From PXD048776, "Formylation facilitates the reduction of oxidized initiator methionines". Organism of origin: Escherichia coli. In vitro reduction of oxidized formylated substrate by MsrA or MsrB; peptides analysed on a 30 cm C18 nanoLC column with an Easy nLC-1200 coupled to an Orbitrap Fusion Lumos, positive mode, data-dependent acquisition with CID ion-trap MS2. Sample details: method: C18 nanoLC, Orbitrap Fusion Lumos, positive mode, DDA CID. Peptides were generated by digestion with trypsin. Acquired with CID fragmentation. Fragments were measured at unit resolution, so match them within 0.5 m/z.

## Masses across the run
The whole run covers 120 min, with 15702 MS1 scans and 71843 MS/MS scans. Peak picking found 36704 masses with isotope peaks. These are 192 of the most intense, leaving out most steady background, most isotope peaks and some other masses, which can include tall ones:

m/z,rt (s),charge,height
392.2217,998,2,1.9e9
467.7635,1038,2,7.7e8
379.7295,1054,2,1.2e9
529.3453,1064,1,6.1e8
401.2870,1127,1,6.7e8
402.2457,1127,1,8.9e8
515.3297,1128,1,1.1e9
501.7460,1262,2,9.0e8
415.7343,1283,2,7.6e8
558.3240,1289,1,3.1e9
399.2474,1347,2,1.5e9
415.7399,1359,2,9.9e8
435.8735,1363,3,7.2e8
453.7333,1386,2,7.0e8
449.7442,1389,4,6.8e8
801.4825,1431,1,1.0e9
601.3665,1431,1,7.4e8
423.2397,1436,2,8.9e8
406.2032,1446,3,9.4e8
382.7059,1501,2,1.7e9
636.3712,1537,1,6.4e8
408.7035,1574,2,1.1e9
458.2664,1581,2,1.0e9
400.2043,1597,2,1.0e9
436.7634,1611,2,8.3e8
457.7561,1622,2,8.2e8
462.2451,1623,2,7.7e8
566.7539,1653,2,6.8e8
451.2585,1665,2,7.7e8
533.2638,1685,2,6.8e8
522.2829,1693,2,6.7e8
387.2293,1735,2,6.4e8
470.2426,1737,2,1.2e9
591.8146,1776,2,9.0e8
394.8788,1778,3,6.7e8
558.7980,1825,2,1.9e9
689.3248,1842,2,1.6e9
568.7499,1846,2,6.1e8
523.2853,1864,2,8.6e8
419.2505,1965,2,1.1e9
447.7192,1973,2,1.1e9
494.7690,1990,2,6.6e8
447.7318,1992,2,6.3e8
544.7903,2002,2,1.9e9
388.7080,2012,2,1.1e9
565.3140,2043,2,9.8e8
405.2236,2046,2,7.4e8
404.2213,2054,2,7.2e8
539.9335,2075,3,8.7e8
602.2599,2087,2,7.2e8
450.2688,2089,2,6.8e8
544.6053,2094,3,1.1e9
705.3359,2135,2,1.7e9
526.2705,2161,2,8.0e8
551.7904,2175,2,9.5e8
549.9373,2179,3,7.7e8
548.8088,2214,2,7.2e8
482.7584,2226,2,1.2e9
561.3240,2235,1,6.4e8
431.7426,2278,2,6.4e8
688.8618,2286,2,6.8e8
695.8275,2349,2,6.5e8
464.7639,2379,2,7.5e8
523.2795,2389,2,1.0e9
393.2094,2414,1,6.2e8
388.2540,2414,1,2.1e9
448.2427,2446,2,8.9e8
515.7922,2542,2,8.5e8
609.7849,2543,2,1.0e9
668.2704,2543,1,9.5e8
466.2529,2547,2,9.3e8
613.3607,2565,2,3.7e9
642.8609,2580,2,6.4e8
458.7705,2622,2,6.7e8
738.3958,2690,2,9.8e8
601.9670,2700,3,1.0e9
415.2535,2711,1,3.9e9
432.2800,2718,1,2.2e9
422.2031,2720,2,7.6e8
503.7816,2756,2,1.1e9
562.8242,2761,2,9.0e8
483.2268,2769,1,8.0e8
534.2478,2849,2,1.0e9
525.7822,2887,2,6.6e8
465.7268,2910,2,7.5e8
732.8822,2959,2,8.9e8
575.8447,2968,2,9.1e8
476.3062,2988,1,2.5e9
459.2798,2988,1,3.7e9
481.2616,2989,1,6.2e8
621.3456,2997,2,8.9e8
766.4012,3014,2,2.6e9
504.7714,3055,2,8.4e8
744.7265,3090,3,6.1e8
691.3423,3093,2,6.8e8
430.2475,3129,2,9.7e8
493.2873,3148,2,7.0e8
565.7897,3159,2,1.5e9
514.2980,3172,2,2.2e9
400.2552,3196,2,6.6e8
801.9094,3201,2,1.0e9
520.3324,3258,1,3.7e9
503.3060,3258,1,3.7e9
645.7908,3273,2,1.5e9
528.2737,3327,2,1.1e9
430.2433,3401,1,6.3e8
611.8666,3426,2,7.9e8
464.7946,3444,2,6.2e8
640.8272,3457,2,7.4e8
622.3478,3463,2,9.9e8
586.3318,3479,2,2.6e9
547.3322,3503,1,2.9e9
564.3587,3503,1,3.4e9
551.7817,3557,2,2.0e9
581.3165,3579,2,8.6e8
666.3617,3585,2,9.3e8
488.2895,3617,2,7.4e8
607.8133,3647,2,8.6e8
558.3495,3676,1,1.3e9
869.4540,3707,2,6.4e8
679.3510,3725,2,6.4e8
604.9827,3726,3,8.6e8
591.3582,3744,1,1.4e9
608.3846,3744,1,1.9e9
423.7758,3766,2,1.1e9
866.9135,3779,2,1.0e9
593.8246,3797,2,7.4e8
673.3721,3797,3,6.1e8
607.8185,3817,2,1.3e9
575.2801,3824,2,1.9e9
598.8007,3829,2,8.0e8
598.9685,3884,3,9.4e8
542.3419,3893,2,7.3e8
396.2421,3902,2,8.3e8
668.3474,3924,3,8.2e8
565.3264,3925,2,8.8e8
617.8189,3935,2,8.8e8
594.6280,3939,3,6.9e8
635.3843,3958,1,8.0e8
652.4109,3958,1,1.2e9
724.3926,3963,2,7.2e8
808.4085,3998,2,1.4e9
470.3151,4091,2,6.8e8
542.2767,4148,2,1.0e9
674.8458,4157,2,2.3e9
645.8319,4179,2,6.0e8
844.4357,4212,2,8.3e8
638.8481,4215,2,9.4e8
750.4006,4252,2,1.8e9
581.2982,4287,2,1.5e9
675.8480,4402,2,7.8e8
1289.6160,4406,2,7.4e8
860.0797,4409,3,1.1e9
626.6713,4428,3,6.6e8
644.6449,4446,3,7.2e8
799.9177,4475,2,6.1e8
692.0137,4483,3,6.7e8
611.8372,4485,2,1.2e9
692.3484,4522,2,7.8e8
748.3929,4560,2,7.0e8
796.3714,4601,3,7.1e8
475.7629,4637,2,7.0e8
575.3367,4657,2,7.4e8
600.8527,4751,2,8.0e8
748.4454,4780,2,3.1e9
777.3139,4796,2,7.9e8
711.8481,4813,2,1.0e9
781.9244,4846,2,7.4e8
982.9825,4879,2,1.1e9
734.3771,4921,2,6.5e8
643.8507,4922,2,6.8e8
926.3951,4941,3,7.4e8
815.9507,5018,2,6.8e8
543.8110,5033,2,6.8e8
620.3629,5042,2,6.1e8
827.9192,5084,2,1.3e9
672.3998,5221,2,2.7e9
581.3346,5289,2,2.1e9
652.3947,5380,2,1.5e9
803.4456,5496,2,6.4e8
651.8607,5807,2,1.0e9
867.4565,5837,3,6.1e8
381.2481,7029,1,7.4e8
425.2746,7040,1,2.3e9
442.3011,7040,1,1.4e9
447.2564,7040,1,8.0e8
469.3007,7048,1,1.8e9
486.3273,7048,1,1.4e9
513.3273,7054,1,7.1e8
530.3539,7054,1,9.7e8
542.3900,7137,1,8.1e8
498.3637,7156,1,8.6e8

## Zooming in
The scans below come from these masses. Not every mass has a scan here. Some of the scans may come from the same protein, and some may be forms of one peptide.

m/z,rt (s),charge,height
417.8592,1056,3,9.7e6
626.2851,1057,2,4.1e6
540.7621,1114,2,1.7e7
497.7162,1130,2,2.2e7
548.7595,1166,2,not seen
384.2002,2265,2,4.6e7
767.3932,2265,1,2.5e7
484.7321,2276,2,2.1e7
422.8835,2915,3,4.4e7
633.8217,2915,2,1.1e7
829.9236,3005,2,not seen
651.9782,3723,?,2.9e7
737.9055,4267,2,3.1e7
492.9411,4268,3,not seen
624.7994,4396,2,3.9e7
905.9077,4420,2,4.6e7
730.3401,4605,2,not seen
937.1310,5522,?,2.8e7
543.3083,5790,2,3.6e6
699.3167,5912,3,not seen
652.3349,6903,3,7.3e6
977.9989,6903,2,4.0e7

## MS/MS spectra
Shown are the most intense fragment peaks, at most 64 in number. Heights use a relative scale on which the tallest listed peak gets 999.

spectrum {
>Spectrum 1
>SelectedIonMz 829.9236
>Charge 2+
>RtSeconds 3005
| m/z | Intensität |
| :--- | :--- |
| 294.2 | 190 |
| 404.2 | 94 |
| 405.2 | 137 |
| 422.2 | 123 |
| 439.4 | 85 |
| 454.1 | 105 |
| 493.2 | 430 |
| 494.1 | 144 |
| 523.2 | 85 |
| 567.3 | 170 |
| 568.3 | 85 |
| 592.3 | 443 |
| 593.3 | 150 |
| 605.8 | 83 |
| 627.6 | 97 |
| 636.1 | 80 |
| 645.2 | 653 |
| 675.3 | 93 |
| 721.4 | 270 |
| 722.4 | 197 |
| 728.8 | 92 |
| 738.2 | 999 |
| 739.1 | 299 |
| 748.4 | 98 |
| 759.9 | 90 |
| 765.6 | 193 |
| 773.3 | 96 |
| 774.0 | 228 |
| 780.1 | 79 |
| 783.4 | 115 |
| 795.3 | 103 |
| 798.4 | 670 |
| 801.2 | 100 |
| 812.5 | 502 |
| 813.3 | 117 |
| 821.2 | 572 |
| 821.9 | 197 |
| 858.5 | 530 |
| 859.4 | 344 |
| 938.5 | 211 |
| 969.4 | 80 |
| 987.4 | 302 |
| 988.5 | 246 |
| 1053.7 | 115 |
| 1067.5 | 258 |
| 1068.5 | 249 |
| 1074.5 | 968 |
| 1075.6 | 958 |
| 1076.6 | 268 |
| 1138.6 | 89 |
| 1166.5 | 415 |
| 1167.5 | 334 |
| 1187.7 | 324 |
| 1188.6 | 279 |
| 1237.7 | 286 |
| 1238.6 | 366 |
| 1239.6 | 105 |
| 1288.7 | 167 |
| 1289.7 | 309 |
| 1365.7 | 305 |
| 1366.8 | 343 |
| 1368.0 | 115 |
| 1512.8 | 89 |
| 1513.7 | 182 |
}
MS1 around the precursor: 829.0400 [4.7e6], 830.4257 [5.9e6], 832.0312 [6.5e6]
Leading candidate: LAGETLSEHEVAQFK
Match confidence: 99%
From: Uronate isomerase (uxaC, P0A8G3)
Assigned peaks: 294.2 y2; 404.2 y3-H2O; 405.2 y3-NH3; 422.2 y3; 454.1 b5-H2O; 493.2 y4; 494.1 y4 13C; 567.3 b6-H2O; 568.3 b6-H2O 13C; 592.3 y5; 593.3 y5 13C; 645.2 y11 2+; 721.4 y6; 738.2 y13 2+; 783.4 b8-H2O; 821.2 precursor-H2O 2+; 858.5 y7; 859.4 y7 13C; 938.5 b9; 969.4 y8-H2O; 987.4 y8; 1067.5 b10; 1074.5 y9; 1166.5 b11; 1167.5 b11 13C; 1187.7 y10; 1188.6 y10 13C; 1237.7 b12; 1288.7 y11; 1365.7 b13; 1512.8 b14

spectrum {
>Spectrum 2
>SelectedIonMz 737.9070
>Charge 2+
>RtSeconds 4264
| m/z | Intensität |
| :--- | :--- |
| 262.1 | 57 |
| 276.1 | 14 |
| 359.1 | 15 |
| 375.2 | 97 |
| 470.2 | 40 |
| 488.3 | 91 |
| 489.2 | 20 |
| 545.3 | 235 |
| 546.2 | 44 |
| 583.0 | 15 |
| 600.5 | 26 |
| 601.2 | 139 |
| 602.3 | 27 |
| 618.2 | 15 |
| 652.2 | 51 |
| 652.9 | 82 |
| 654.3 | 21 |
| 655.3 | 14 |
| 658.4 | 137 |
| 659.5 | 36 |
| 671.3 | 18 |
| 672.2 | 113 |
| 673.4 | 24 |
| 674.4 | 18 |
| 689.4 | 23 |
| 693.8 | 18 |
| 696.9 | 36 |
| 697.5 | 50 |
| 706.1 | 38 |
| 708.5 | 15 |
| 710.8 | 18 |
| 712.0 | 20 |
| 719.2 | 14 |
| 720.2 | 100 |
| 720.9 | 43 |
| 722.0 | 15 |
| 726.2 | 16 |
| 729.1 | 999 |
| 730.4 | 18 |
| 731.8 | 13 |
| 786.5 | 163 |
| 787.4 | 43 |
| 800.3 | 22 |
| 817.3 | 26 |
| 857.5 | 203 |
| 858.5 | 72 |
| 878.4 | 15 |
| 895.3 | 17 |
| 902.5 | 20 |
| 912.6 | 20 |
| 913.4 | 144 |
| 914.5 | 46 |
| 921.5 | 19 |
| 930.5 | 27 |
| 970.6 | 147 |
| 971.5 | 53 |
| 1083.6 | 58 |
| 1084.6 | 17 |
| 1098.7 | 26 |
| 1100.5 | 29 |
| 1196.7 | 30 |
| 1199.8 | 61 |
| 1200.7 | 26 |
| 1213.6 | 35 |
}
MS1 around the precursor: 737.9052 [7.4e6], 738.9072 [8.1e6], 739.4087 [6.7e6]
Leading candidate: QM(ox)TQLAQLGLLSR
Match confidence: 99%
From: Uronate isomerase (uxaC, P0A8G3)
Assigned peaks: 262.1 y2; 375.2 y3; 470.2 y4-H2O; 488.3 y4; 489.2 y4 13C; 545.3 y5; 546.2 y5 13C; 600.5 y11 2+; 601.2 b5-NH3; 602.3 b5-NH3 13C; 658.4 y6; 659.5 y6 13C; 672.2 b6-NH3; 673.4 b6-NH3 13C; 689.4 b6; 729.1 precursor-H2O 2+; 786.5 y7; 787.4 y7 13C; 800.3 b7-NH3; 817.3 b7; 857.5 y8; 858.5 y8 13C; 913.4 b8-NH3; 914.5 b8-NH3 13C; 930.5 b8; 970.6 y9; 971.5 y9 13C; 1083.6 b10-NH3; 1084.6 b10-NH3 13C; 1098.7 y10; 1100.5 b10; 1196.7 b11-NH3; 1199.8 y11; 1200.7 y11 13C; 1213.6 b11

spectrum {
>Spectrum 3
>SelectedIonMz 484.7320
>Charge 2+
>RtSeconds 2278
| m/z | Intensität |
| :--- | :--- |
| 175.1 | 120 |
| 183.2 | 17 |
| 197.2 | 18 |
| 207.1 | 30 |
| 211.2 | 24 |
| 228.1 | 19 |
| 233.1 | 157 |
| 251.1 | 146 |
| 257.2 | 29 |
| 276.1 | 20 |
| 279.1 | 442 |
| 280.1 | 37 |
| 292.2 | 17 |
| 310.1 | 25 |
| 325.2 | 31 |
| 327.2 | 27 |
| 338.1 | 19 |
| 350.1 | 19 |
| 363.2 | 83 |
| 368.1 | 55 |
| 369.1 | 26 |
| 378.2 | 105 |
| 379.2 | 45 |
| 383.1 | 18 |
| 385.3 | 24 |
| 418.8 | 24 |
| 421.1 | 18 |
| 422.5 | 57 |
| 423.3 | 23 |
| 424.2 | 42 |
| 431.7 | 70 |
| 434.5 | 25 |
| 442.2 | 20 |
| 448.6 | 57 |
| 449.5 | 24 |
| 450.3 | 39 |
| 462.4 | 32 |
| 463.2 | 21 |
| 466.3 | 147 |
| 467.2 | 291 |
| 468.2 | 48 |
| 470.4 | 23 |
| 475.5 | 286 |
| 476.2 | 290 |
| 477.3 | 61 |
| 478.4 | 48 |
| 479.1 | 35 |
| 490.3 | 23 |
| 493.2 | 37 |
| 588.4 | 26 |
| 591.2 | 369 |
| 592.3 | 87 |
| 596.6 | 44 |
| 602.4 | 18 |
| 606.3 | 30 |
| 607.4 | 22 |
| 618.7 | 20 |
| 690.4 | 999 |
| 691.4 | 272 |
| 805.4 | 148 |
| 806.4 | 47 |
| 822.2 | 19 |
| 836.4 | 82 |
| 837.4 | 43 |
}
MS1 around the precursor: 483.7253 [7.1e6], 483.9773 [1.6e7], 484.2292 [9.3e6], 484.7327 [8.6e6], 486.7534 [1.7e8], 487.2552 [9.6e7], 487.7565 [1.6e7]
Leading candidate: YDVDLSEK
Match confidence: 99%
From: 2,3-bisphosphoglycerate-dependent phosphoglycerate mutase (gpmA, P62709)
Assigned peaks: 251.1 a2; 276.1 y2; 279.1 b2; 363.2 y3; 378.2 b3; 475.5 precursor-H2O 2+; 476.2 y4; 477.3 y4 13C; 493.2 b4; 591.2 y5; 592.3 y5 13C; 606.3 b5; 690.4 y6; 691.4 y6 13C; 805.4 y7; 806.4 y7 13C

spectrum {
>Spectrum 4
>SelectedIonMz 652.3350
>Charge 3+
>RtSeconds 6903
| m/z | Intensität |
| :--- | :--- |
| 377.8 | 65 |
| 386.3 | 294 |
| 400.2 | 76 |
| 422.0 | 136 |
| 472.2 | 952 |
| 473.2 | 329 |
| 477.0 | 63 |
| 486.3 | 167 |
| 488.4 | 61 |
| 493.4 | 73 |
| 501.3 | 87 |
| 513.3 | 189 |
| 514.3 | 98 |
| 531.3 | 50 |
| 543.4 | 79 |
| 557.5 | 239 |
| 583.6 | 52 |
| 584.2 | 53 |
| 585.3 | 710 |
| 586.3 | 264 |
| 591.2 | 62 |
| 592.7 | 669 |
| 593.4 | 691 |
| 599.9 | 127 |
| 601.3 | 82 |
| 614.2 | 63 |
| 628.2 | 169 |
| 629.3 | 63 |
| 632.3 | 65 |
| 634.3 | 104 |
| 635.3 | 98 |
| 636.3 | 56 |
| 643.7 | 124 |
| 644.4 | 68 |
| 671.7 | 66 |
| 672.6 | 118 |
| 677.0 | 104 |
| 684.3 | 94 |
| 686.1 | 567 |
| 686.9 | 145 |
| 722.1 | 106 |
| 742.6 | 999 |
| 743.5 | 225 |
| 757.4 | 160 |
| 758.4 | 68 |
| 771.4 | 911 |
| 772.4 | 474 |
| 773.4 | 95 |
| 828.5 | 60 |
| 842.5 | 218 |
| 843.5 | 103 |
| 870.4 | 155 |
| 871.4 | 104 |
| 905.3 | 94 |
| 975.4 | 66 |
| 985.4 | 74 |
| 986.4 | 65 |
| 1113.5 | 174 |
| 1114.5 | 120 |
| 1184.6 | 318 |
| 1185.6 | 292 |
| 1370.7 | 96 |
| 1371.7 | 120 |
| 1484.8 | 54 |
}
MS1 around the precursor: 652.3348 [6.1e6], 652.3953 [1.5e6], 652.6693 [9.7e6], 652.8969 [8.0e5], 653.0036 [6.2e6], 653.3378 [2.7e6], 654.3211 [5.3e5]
Leading candidate: WNVLDELDQAWLPVEK
Match confidence: 99%
From: 2,3-bisphosphoglycerate-dependent phosphoglycerate mutase (gpmA, P62709)
Assigned peaks: 386.3 y6 2+; 400.2 b3; 422.0 y7 2+; 472.2 y4; 473.2 y4 13C; 486.3 y8 2+; 493.4 b8 2+; 513.3 b4; 543.4 y9 2+; 557.5 b9 2+; 585.3 y5; 586.3 y5 13C; 592.7 b10 2+; 599.9 y10 2+; 628.2 b5; 629.3 b5 13C; 677.0 b11-H2O 2+; 686.1 b11 2+; 722.1 y12 2+; 742.6 b12 2+; 757.4 b6; 758.4 b6 13C; 771.4 y6; 772.4 y6 13C; 842.5 y7; 843.5 y7 13C; 870.4 b7; 871.4 b7 13C; 905.3 b15 2+; 985.4 b8; 1113.5 b9; 1114.5 b9 13C; 1184.6 b10; 1185.6 b10 13C; 1370.7 b11

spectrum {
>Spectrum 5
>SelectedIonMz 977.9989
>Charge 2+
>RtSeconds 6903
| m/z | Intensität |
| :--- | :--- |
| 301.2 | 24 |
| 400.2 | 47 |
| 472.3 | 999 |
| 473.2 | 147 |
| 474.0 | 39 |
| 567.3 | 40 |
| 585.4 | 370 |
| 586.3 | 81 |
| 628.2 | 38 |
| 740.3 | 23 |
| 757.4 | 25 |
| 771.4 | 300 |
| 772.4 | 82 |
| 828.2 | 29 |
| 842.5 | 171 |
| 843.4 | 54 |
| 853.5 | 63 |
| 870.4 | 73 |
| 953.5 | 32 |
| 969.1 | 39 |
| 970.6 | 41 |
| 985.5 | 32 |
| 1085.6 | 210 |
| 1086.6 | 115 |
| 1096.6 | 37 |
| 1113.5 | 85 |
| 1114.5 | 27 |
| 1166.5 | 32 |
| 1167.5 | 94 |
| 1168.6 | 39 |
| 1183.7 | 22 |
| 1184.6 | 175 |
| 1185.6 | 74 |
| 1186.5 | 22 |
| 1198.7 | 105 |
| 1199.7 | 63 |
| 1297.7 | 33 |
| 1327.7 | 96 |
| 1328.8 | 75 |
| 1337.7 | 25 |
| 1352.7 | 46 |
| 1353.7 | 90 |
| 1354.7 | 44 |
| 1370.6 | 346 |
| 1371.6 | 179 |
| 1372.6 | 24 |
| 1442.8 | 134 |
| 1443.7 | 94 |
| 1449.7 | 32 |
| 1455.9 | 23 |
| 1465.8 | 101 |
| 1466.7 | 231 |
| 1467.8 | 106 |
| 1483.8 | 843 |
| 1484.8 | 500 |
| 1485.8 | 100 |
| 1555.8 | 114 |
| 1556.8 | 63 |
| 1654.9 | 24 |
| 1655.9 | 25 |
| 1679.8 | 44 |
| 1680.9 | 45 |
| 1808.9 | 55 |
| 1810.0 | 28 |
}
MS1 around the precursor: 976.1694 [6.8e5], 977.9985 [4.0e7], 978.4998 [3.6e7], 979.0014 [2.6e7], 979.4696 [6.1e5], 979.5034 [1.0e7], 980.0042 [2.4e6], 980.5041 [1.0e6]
Same neutral mass as scan 4, at another charge and at about the same time. Shared peaks include that scan's b8, b9, b10, b11, y4, y5, y6 and y7.
Leading candidate: WNVLDELDQAWLPVEK
Match confidence: 99%
From: 2,3-bisphosphoglycerate-dependent phosphoglycerate mutase (gpmA, P62709)
Assigned peaks: 301.2 b2; 400.2 b3; 472.3 y4; 473.2 y4 13C; 567.3 y5-H2O; 585.4 y5; 586.3 y5 13C; 628.2 b5; 740.3 b6-NH3; 757.4 b6; 771.4 y6; 772.4 y6 13C; 842.5 y7; 843.4 y7 13C; 853.5 b7-NH3; 870.4 b7; 953.5 y8-NH3; 969.1 precursor-H2O 2+; 970.6 y8; 985.5 b8; 1085.6 y9; 1086.6 y9 13C; 1096.6 b9-NH3; 1113.5 b9; 1114.5 b9 13C; 1166.5 b10-H2O; 1167.5 b10-NH3; 1168.6 b10-NH3 13C; 1184.6 b10; 1185.6 b10 13C; 1198.7 y10; 1199.7 y10 13C; 1327.7 y11; 1328.8 y11 13C; 1352.7 b11-H2O; 1353.7 b11-NH3; 1354.7 b11-NH3 13C; 1370.6 b11; 1371.6 b11 13C; 1442.8 y12; 1443.7 y12 13C; 1465.8 b12-H2O; 1466.7 b12-NH3; 1467.8 b12-NH3 13C; 1483.8 b12; 1484.8 b12 13C; 1555.8 y13; 1556.8 y13 13C; 1654.9 y14; 1655.9 y14 13C; 1679.8 b14; 1680.9 b14 13C; 1808.9 b15; 1810.0 b15 13C

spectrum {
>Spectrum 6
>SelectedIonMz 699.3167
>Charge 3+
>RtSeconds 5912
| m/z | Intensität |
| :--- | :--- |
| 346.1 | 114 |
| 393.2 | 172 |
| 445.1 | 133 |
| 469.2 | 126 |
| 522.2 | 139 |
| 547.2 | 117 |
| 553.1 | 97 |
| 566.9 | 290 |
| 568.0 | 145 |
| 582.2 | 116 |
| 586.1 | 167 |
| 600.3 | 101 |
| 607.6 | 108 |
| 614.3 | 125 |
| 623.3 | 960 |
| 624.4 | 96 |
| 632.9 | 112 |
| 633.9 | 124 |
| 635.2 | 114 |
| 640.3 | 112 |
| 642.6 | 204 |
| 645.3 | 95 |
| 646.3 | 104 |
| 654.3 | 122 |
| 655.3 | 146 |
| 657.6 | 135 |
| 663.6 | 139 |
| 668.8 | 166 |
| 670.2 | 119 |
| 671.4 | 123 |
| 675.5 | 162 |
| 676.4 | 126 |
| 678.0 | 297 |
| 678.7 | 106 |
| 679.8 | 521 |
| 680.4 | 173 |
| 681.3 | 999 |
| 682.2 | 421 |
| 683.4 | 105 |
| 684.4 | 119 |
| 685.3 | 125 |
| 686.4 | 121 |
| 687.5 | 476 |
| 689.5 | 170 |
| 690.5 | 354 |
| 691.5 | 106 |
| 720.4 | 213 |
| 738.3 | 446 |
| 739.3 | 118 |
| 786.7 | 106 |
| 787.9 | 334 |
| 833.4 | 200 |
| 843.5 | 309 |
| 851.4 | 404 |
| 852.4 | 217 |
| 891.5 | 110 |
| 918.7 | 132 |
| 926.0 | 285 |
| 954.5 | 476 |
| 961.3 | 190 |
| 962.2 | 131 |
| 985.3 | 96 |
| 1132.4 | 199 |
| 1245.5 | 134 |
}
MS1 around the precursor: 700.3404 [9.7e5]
Leading candidate: M(ox)TPFM(ox)TEDFLLDTEFAR
Match confidence: 99%
From: Uronate isomerase (uxaC, P0A8G3)
Assigned peaks: 346.1 b3; 393.2 y3; 522.2 y4; 566.9 b9 2+; 623.3 y5 or b10 2+; 640.3 b5; 679.8 b11 2+; 738.3 y6; 739.3 y6 13C; 787.9 b13 2+; 833.4 y7-H2O; 843.5 b14-H2O 2+; 851.4 y7; 926.0 b15 2+; 961.3 b16 2+; 985.3 b8; 1132.4 b9; 1245.5 b10

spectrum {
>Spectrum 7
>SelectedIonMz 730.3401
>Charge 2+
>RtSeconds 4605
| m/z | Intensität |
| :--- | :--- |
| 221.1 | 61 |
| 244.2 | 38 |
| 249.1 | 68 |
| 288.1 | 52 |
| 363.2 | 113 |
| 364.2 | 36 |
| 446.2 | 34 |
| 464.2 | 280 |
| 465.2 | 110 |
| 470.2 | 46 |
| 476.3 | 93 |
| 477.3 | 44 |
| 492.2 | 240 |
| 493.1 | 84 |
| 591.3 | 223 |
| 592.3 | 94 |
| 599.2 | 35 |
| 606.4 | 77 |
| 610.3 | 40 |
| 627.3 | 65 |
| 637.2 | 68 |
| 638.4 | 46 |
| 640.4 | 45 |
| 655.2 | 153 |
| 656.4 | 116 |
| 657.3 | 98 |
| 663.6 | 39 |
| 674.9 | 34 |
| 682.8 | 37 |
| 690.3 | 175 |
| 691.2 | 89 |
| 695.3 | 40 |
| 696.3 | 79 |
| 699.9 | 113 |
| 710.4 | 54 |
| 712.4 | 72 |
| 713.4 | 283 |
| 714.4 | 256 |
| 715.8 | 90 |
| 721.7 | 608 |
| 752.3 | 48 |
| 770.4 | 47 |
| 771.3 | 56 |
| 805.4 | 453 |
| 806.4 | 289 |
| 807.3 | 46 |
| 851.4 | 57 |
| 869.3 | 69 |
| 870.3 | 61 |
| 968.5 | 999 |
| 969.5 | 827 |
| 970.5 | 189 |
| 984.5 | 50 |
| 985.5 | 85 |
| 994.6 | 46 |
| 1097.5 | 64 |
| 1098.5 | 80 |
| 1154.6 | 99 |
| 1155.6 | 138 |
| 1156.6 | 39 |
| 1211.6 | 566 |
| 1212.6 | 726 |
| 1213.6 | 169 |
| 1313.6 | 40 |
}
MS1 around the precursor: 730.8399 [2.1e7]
Against scan 3, the neutral mass is about 491.22 Da heavier. Recurring here: scan 3's y3, y4, y5, y6 and y7. Moved by the same mass: scan 3's b2 to 770.4 (b6 here), b3 to 869.3 (b7 here), b4 to 984.5 (b8 here), b5 to 1097.5 (b9 here).
Leading candidate: FTGWYDVDLSEK
Match confidence: 99%
From: 2,3-bisphosphoglycerate-dependent phosphoglycerate mutase (gpmA, P62709)
Assigned peaks: 221.1 a2; 249.1 b2; 288.1 b3-H2O; 363.2 y3; 364.2 y3 13C; 464.2 a4; 476.3 y4; 492.2 b4; 493.1 b4 13C; 591.3 y5; 592.3 y5 13C; 606.4 y10 2+; 627.3 a5; 637.2 b5-H2O; 655.2 b5; 690.3 y6; 691.2 y6 13C; 721.7 precursor-H2O 2+; 752.3 b6-H2O; 770.4 b6; 805.4 y7; 806.4 y7 13C; 851.4 b7-H2O; 869.3 b7; 968.5 y8; 984.5 b8; 1097.5 b9; 1154.6 y9; 1211.6 y10; 1313.6 b11

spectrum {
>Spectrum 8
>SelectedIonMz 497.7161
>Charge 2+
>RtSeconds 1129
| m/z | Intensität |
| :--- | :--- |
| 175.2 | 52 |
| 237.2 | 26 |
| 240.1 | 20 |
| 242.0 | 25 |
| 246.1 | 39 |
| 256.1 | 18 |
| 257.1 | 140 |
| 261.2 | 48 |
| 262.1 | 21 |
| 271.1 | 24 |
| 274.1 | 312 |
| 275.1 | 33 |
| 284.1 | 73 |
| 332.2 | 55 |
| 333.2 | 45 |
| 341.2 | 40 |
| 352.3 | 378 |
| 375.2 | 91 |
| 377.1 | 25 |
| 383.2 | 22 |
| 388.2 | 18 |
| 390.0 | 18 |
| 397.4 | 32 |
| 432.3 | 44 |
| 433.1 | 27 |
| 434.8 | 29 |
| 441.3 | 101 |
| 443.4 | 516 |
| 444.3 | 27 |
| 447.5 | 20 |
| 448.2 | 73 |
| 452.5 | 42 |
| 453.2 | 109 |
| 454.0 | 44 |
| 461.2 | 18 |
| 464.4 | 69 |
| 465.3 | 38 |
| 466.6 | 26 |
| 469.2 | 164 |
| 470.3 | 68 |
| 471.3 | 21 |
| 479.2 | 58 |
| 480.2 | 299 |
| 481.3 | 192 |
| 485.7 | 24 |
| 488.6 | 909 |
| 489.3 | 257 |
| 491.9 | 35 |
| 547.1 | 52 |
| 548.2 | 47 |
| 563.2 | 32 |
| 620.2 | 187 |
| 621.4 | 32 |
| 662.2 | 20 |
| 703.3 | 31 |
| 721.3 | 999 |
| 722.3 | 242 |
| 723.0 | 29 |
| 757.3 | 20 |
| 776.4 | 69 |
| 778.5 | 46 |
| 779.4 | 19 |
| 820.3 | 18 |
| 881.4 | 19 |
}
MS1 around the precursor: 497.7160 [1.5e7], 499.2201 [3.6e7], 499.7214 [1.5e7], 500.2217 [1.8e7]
Leading candidate: LC(cam)TGDASDR
Match confidence: 99%
From: Uronate isomerase (uxaC, P0A8G3)
Assigned peaks: 175.2 y1; 246.1 a2; 256.1 b2-H2O; 257.1 b2-NH3; 274.1 b2; 352.3 y7-H2O 2+; 375.2 b3; 377.1 y3; 441.3 y8 2+; 448.2 y4; 488.6 precursor-H2O 2+; 563.2 y5; 620.2 y6; 621.4 y6 13C; 703.3 y7-H2O; 721.3 y7; 722.3 y7 13C; 820.3 b8

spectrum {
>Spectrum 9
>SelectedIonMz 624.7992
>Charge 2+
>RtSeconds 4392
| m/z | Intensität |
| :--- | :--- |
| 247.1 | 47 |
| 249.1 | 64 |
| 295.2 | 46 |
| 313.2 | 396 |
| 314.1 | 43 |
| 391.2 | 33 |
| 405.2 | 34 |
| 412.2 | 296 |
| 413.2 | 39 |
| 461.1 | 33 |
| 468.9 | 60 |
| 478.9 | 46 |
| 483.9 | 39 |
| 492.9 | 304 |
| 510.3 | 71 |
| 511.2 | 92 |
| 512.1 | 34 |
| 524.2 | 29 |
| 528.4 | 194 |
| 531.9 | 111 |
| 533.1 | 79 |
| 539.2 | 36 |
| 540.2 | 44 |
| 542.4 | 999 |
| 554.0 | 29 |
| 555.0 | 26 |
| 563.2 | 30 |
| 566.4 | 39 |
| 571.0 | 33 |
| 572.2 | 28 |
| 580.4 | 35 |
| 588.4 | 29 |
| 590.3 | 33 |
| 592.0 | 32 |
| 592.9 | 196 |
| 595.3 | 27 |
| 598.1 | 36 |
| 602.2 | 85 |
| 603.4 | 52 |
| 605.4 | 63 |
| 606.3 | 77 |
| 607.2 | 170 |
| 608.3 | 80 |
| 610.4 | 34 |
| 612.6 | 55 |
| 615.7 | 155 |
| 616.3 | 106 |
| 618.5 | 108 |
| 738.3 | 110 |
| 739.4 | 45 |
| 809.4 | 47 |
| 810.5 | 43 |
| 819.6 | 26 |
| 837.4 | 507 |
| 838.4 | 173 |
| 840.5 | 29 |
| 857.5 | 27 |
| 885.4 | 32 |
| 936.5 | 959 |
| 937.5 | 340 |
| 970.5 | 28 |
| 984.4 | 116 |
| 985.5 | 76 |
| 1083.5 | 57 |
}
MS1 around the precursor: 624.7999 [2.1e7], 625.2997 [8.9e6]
Leading candidate: VSDHALDVVM(ox)F
Match confidence: 99%
From: Uronate isomerase (uxaC, P0A8G3)
Assigned peaks: 313.2 y2; 412.2 y3; 413.2 y3 13C; 510.3 b5; 511.2 y4; 512.1 y4 13C; 531.9 y9 2+; 542.4 b10 2+; 595.3 a6; 615.7 precursor-H2O 2+; 738.3 b7; 809.4 a8; 837.4 b8; 838.4 b8 13C; 936.5 b9; 937.5 b9 13C; 1083.5 b10

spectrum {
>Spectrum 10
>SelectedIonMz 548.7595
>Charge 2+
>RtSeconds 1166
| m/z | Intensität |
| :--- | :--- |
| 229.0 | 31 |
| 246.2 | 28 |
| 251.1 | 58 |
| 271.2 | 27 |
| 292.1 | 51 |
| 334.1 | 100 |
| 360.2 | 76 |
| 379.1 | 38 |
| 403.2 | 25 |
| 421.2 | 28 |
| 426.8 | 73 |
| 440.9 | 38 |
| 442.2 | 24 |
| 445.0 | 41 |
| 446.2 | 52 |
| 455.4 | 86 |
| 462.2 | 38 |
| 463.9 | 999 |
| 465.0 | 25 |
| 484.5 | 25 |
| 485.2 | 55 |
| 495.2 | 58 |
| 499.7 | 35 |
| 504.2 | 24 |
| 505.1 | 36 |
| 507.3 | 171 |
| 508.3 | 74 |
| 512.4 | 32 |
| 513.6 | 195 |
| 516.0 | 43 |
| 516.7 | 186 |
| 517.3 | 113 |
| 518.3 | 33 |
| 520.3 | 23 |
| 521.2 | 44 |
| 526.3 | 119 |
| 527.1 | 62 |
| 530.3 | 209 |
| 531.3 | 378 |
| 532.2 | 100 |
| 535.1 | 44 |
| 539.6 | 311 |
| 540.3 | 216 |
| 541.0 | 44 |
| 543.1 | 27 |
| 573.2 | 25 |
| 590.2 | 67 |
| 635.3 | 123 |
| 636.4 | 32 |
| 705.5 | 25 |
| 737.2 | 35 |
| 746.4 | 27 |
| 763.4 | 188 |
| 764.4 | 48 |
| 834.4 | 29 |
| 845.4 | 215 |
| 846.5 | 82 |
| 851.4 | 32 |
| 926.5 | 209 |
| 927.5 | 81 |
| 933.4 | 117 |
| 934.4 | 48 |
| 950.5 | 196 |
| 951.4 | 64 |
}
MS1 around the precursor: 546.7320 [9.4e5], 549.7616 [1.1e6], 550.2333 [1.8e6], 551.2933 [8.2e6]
Leading candidate: GIM(diox)QQM(ox)NVK
Match confidence: 90%
From: Uronate isomerase (uxaC, P0A8G3)
Assigned peaks: 246.2 y2; 334.1 b3; 360.2 y3; 462.2 b4; 463.9 y7 2+; 507.3 y4; 508.3 y4 13C; 520.3 y8 2+; 539.6 precursor-H2O 2+; 573.2 b5-NH3; 590.2 b5; 635.3 y5; 636.4 y5 13C; 737.2 b6; 746.4 y6-NH3; 763.4 y6; 764.4 y6 13C; 834.4 b7-NH3; 851.4 b7; 926.5 y7; 927.5 y7 13C; 933.4 b8-NH3; 934.4 b8-NH3 13C; 950.5 b8; 951.4 b8 13C

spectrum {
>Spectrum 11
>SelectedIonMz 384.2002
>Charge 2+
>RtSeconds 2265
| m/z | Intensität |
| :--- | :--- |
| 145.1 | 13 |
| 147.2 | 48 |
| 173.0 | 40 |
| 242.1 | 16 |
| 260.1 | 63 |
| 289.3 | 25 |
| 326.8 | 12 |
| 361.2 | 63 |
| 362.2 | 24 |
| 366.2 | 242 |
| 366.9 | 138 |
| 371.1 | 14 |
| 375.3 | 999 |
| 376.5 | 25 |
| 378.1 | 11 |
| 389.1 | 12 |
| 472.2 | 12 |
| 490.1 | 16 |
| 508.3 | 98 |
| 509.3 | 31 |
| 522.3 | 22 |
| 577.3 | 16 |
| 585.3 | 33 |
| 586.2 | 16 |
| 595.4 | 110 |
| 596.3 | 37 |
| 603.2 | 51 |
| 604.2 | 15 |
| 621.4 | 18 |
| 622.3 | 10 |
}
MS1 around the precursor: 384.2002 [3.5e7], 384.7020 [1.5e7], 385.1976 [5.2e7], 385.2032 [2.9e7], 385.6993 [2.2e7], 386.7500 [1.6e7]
Leading candidate: DGSFTIK
Match confidence: 99%
From: Uronate isomerase (uxaC, P0A8G3)
Assigned peaks: 147.2 y1; 173.0 b2; 289.3 y5-H2O 2+; 361.2 y3; 375.3 precursor-H2O 2+; 508.3 b5 or y4; 595.4 y5; 596.3 y5 13C; 603.2 b6-H2O; 604.2 b6-H2O 13C

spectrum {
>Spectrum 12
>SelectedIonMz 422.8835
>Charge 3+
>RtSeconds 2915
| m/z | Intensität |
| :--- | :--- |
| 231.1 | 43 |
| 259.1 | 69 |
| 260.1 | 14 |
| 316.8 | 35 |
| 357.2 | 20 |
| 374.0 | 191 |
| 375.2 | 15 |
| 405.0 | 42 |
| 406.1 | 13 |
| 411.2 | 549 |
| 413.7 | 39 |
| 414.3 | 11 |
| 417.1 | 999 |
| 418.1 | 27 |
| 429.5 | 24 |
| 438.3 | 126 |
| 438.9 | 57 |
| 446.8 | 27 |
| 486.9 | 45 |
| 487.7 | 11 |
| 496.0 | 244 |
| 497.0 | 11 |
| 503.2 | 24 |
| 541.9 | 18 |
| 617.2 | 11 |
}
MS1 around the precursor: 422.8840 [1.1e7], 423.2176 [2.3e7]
Leading candidate: EFDENFKPLK
Match confidence: 99%
From: 2,3-bisphosphoglycerate-dependent phosphoglycerate mutase (gpmA, P62709)
Assigned peaks: 259.1 b2-H2O; 316.8 y5 2+; 357.2 y3; 374.0 y6 2+; 417.1 precursor-H2O 3+; 438.3 y7 2+; 446.8 b7-H2O 2+; 486.9 y8-H2O 2+; 496.0 y8 2+; 503.2 b4-H2O

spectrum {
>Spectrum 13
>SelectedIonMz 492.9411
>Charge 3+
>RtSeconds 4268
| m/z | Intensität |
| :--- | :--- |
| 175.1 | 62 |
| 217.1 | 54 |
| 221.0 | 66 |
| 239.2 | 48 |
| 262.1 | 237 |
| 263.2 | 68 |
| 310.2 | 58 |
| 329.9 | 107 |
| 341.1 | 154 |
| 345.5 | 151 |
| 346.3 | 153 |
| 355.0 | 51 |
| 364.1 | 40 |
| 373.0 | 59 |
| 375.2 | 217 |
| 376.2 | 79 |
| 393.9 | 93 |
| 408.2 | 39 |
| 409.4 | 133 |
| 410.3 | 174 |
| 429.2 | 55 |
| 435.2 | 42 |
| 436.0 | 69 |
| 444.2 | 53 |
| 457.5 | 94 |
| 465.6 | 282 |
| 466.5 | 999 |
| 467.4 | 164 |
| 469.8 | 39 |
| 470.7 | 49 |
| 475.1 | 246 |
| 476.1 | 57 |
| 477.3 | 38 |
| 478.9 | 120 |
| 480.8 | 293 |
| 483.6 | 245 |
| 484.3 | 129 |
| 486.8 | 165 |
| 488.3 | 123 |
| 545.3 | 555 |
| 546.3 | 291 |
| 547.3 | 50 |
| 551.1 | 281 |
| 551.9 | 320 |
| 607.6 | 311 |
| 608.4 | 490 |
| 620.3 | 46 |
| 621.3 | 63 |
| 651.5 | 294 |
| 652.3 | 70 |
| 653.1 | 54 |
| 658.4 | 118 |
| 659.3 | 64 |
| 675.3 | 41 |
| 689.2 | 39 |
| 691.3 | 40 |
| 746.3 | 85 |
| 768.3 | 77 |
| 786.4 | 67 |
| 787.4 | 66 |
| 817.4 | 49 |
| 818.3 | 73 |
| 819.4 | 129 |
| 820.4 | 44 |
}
Leading candidate: QM(ox)TQLAQLGLLSR with an M+2 precursor
Match confidence: 99%
From: Uronate isomerase (uxaC, P0A8G3)
Assigned peaks: 175.1 y1; 262.1 y2; 329.9 y6 2+; 345.5 b6 2+; 375.2 y3; 376.2 y3 13C; 393.9 y7 2+; 409.4 b7 2+; 429.2 y8 2+; 465.6 b8 2+; 488.3 y4; 545.3 y5; 551.1 b10 2+; 607.6 b11 2+; 658.4 y6; 659.3 y6 13C; 689.2 b6; 786.4 y7; 817.4 b7

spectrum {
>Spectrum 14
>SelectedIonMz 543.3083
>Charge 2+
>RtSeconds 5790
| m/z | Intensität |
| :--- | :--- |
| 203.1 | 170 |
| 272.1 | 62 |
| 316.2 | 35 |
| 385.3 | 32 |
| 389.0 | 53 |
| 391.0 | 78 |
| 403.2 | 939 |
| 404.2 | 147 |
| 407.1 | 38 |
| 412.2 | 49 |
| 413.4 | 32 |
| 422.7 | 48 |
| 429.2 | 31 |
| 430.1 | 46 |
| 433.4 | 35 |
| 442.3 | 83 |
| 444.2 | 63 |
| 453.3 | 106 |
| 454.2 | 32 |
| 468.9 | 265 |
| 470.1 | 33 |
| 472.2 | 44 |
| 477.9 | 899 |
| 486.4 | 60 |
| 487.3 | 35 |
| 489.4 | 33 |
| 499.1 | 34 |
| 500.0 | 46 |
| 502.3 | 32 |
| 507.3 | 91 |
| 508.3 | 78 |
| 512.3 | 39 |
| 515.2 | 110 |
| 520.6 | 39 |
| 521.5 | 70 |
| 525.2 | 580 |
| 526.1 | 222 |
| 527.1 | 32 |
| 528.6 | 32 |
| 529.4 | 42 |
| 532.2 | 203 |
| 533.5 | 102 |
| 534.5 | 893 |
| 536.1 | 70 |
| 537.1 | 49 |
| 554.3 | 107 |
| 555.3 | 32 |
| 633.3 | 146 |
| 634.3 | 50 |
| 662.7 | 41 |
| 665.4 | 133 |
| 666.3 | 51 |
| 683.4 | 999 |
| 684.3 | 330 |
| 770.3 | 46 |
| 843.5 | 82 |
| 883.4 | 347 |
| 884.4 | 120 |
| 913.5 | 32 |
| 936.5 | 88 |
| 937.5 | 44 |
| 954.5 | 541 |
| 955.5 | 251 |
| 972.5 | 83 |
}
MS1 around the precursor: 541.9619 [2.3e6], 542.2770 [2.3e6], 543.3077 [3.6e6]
Leading candidate: ELPLTESLAL
Match confidence: 99%
From: 2,3-bisphosphoglycerate-dependent phosphoglycerate mutase (gpmA, P62709)
Assigned peaks: 203.1 y2; 316.2 y3; 385.3 y4-H2O; 403.2 y4; 404.2 y4 13C; 453.3 b4; 454.2 b4 13C; 532.2 y5; 534.5 precursor-H2O 2+; 554.3 b5; 555.3 b5 13C; 633.3 y6; 634.3 y6 13C; 665.4 b6-H2O; 666.3 b6-H2O 13C; 683.4 b6; 684.3 b6 13C; 770.3 b7; 843.5 y8; 883.4 b8; 884.4 b8 13C; 936.5 b9-H2O; 937.5 b9-H2O 13C; 954.5 b9; 955.5 b9 13C

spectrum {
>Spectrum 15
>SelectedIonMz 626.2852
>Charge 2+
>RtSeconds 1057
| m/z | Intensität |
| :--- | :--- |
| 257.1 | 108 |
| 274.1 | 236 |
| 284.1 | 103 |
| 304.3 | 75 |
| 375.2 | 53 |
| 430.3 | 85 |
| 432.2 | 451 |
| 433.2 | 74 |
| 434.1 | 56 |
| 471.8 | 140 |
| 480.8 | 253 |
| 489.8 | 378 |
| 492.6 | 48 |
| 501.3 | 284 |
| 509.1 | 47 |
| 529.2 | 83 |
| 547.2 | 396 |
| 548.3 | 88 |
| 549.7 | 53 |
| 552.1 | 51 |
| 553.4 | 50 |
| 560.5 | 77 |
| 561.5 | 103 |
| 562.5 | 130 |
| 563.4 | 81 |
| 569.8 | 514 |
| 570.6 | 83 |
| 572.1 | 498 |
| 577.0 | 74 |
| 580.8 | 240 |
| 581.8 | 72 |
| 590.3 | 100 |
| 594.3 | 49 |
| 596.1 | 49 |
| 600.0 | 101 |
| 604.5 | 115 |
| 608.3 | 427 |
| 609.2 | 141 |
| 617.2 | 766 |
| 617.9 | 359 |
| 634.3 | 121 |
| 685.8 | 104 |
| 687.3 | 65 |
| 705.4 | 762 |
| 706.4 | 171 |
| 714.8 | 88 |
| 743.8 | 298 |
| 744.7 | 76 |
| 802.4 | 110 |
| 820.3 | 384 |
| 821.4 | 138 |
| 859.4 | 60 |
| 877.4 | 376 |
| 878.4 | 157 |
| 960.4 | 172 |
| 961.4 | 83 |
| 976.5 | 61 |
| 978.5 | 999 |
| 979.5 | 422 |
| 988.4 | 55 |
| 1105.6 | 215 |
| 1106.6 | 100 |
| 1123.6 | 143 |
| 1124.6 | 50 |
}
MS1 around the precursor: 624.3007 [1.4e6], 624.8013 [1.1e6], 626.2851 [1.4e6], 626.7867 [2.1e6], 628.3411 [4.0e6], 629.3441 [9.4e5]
Compared with scan 8, the neutral mass is about 257.14 Da heavier. The peaks in common include scan 8's b2 and b3. Shifted by that mass: scan 8's y3 to 634.3 (y5 here), y4 to 705.4 (y6 here), y5 to 820.3 (y7 here), y6 to 877.4 (y8 here), y7 to 978.5 (y9 here).
Leading candidate: LC(cam)TGDASDREK
Match confidence: 99%
From: Uronate isomerase (uxaC, P0A8G3)
Assigned peaks: 274.1 b2; 375.2 b3; 432.2 y3 or b4; 489.8 y9 2+; 529.2 b5-H2O; 547.2 b5 or y4; 553.4 b10 2+; 569.8 y10 2+; 617.2 precursor-H2O 2+; 634.3 y5; 705.4 y6; 706.4 y6 13C; 802.4 y7-H2O or b8-H2O; 820.3 y7; 821.4 y7 13C; 859.4 y8-H2O; 877.4 y8; 878.4 y8 13C; 960.4 y9-H2O; 976.5 b9; 978.5 y9; 979.5 y9 13C; 1105.6 b10; 1106.6 b10 13C

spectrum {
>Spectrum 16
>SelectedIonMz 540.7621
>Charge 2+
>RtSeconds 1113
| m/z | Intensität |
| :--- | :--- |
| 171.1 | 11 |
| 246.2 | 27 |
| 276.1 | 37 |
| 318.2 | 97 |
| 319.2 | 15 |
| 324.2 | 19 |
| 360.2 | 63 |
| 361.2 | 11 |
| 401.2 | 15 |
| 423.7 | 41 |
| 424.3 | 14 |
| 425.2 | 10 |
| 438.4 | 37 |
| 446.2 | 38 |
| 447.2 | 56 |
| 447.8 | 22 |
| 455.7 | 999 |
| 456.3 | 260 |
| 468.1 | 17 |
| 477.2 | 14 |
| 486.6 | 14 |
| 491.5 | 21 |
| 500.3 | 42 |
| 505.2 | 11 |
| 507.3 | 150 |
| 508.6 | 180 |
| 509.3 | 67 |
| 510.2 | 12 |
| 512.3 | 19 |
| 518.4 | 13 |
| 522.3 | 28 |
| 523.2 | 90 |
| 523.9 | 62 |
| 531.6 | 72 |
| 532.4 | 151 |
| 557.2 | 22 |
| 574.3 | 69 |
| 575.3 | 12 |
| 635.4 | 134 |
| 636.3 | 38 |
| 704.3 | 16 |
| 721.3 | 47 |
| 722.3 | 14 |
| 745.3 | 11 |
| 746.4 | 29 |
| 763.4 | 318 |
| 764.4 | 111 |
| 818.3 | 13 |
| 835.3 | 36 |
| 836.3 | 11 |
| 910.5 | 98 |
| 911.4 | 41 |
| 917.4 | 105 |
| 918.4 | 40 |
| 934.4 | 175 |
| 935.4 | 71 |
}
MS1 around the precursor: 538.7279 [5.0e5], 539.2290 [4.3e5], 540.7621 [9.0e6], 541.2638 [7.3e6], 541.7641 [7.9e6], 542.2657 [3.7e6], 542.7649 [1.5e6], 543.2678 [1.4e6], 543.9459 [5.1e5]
Compared with scan 10, the neutral mass is about 15.99 Da lighter. Shared peaks include that scan's y2, y3, y4, y5 and y6. Moved by the same mass: scan 10's b3 to 318.2, b4 to 446.2, b5 to 574.3, b6 to 721.3, b7 to 835.3.
Leading candidate: GIM(ox)QQM(ox)NVK
Match confidence: 99%
From: Uronate isomerase (uxaC, P0A8G3)
Assigned peaks: 246.2 y2; 318.2 b3; 360.2 y3; 361.2 y3 13C; 446.2 b4; 455.7 y7 2+; 507.3 y4; 557.2 b5-NH3; 574.3 b5; 575.3 b5 13C; 635.4 y5; 636.3 y5 13C; 721.3 b6; 722.3 b6 13C; 746.4 y6-NH3; 763.4 y6; 764.4 y6 13C; 835.3 b7; 836.3 b7 13C; 910.5 y7; 911.4 y7 13C; 917.4 b8-NH3; 918.4 b8-NH3 13C; 934.4 b8; 935.4 b8 13C

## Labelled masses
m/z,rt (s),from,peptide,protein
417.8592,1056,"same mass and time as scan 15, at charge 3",LC(cam)TGDASDREK,uxaC
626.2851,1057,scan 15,LC(cam)TGDASDREK,uxaC
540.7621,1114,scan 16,GIM(ox)QQM(ox)NVK,uxaC
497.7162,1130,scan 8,LC(cam)TGDASDR,uxaC
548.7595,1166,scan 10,GIM(diox)QQM(ox)NVK,uxaC
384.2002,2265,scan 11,DGSFTIK,uxaC
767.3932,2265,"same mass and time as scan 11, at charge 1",DGSFTIK,uxaC
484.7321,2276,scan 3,YDVDLSEK,gpmA
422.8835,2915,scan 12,EFDENFKPLK,gpmA
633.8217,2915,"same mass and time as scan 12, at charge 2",EFDENFKPLK,gpmA
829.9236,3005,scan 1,LAGETLSEHEVAQFK,uxaC
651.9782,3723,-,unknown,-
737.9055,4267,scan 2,QM(ox)TQLAQLGLLSR,uxaC
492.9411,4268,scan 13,QM(ox)TQLAQLGLLSR with an M+2 precursor,uxaC
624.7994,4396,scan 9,VSDHALDVVM(ox)F,uxaC
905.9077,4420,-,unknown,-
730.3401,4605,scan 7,FTGWYDVDLSEK,gpmA
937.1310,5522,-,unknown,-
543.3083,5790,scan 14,ELPLTESLAL,gpmA
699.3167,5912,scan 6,M(ox)TPFM(ox)TEDFLLDTEFAR,uxaC
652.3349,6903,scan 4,WNVLDELDQAWLPVEK,gpmA
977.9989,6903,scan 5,WNVLDELDQAWLPVEK,gpmA

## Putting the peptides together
- Scans 1, 2, 6, 8, 9, 10, 11, 13, 15 and 16: 8 peptides of Uronate isomerase (uxaC, P0A8G3). These scans cover residues 1-17, 74-84, 144-152, 173-179, 236-246, 262-276 and 393-405 of its 470 residues.
- Scans 3, 4, 5, 7, 12 and 14: 5 peptides of 2,3-bisphosphoglycerate-dependent phosphoglycerate mutase (gpmA, P62709). These scans cover residues 22-33, 68-83, 147-156 and 217-226 of its 250 residues.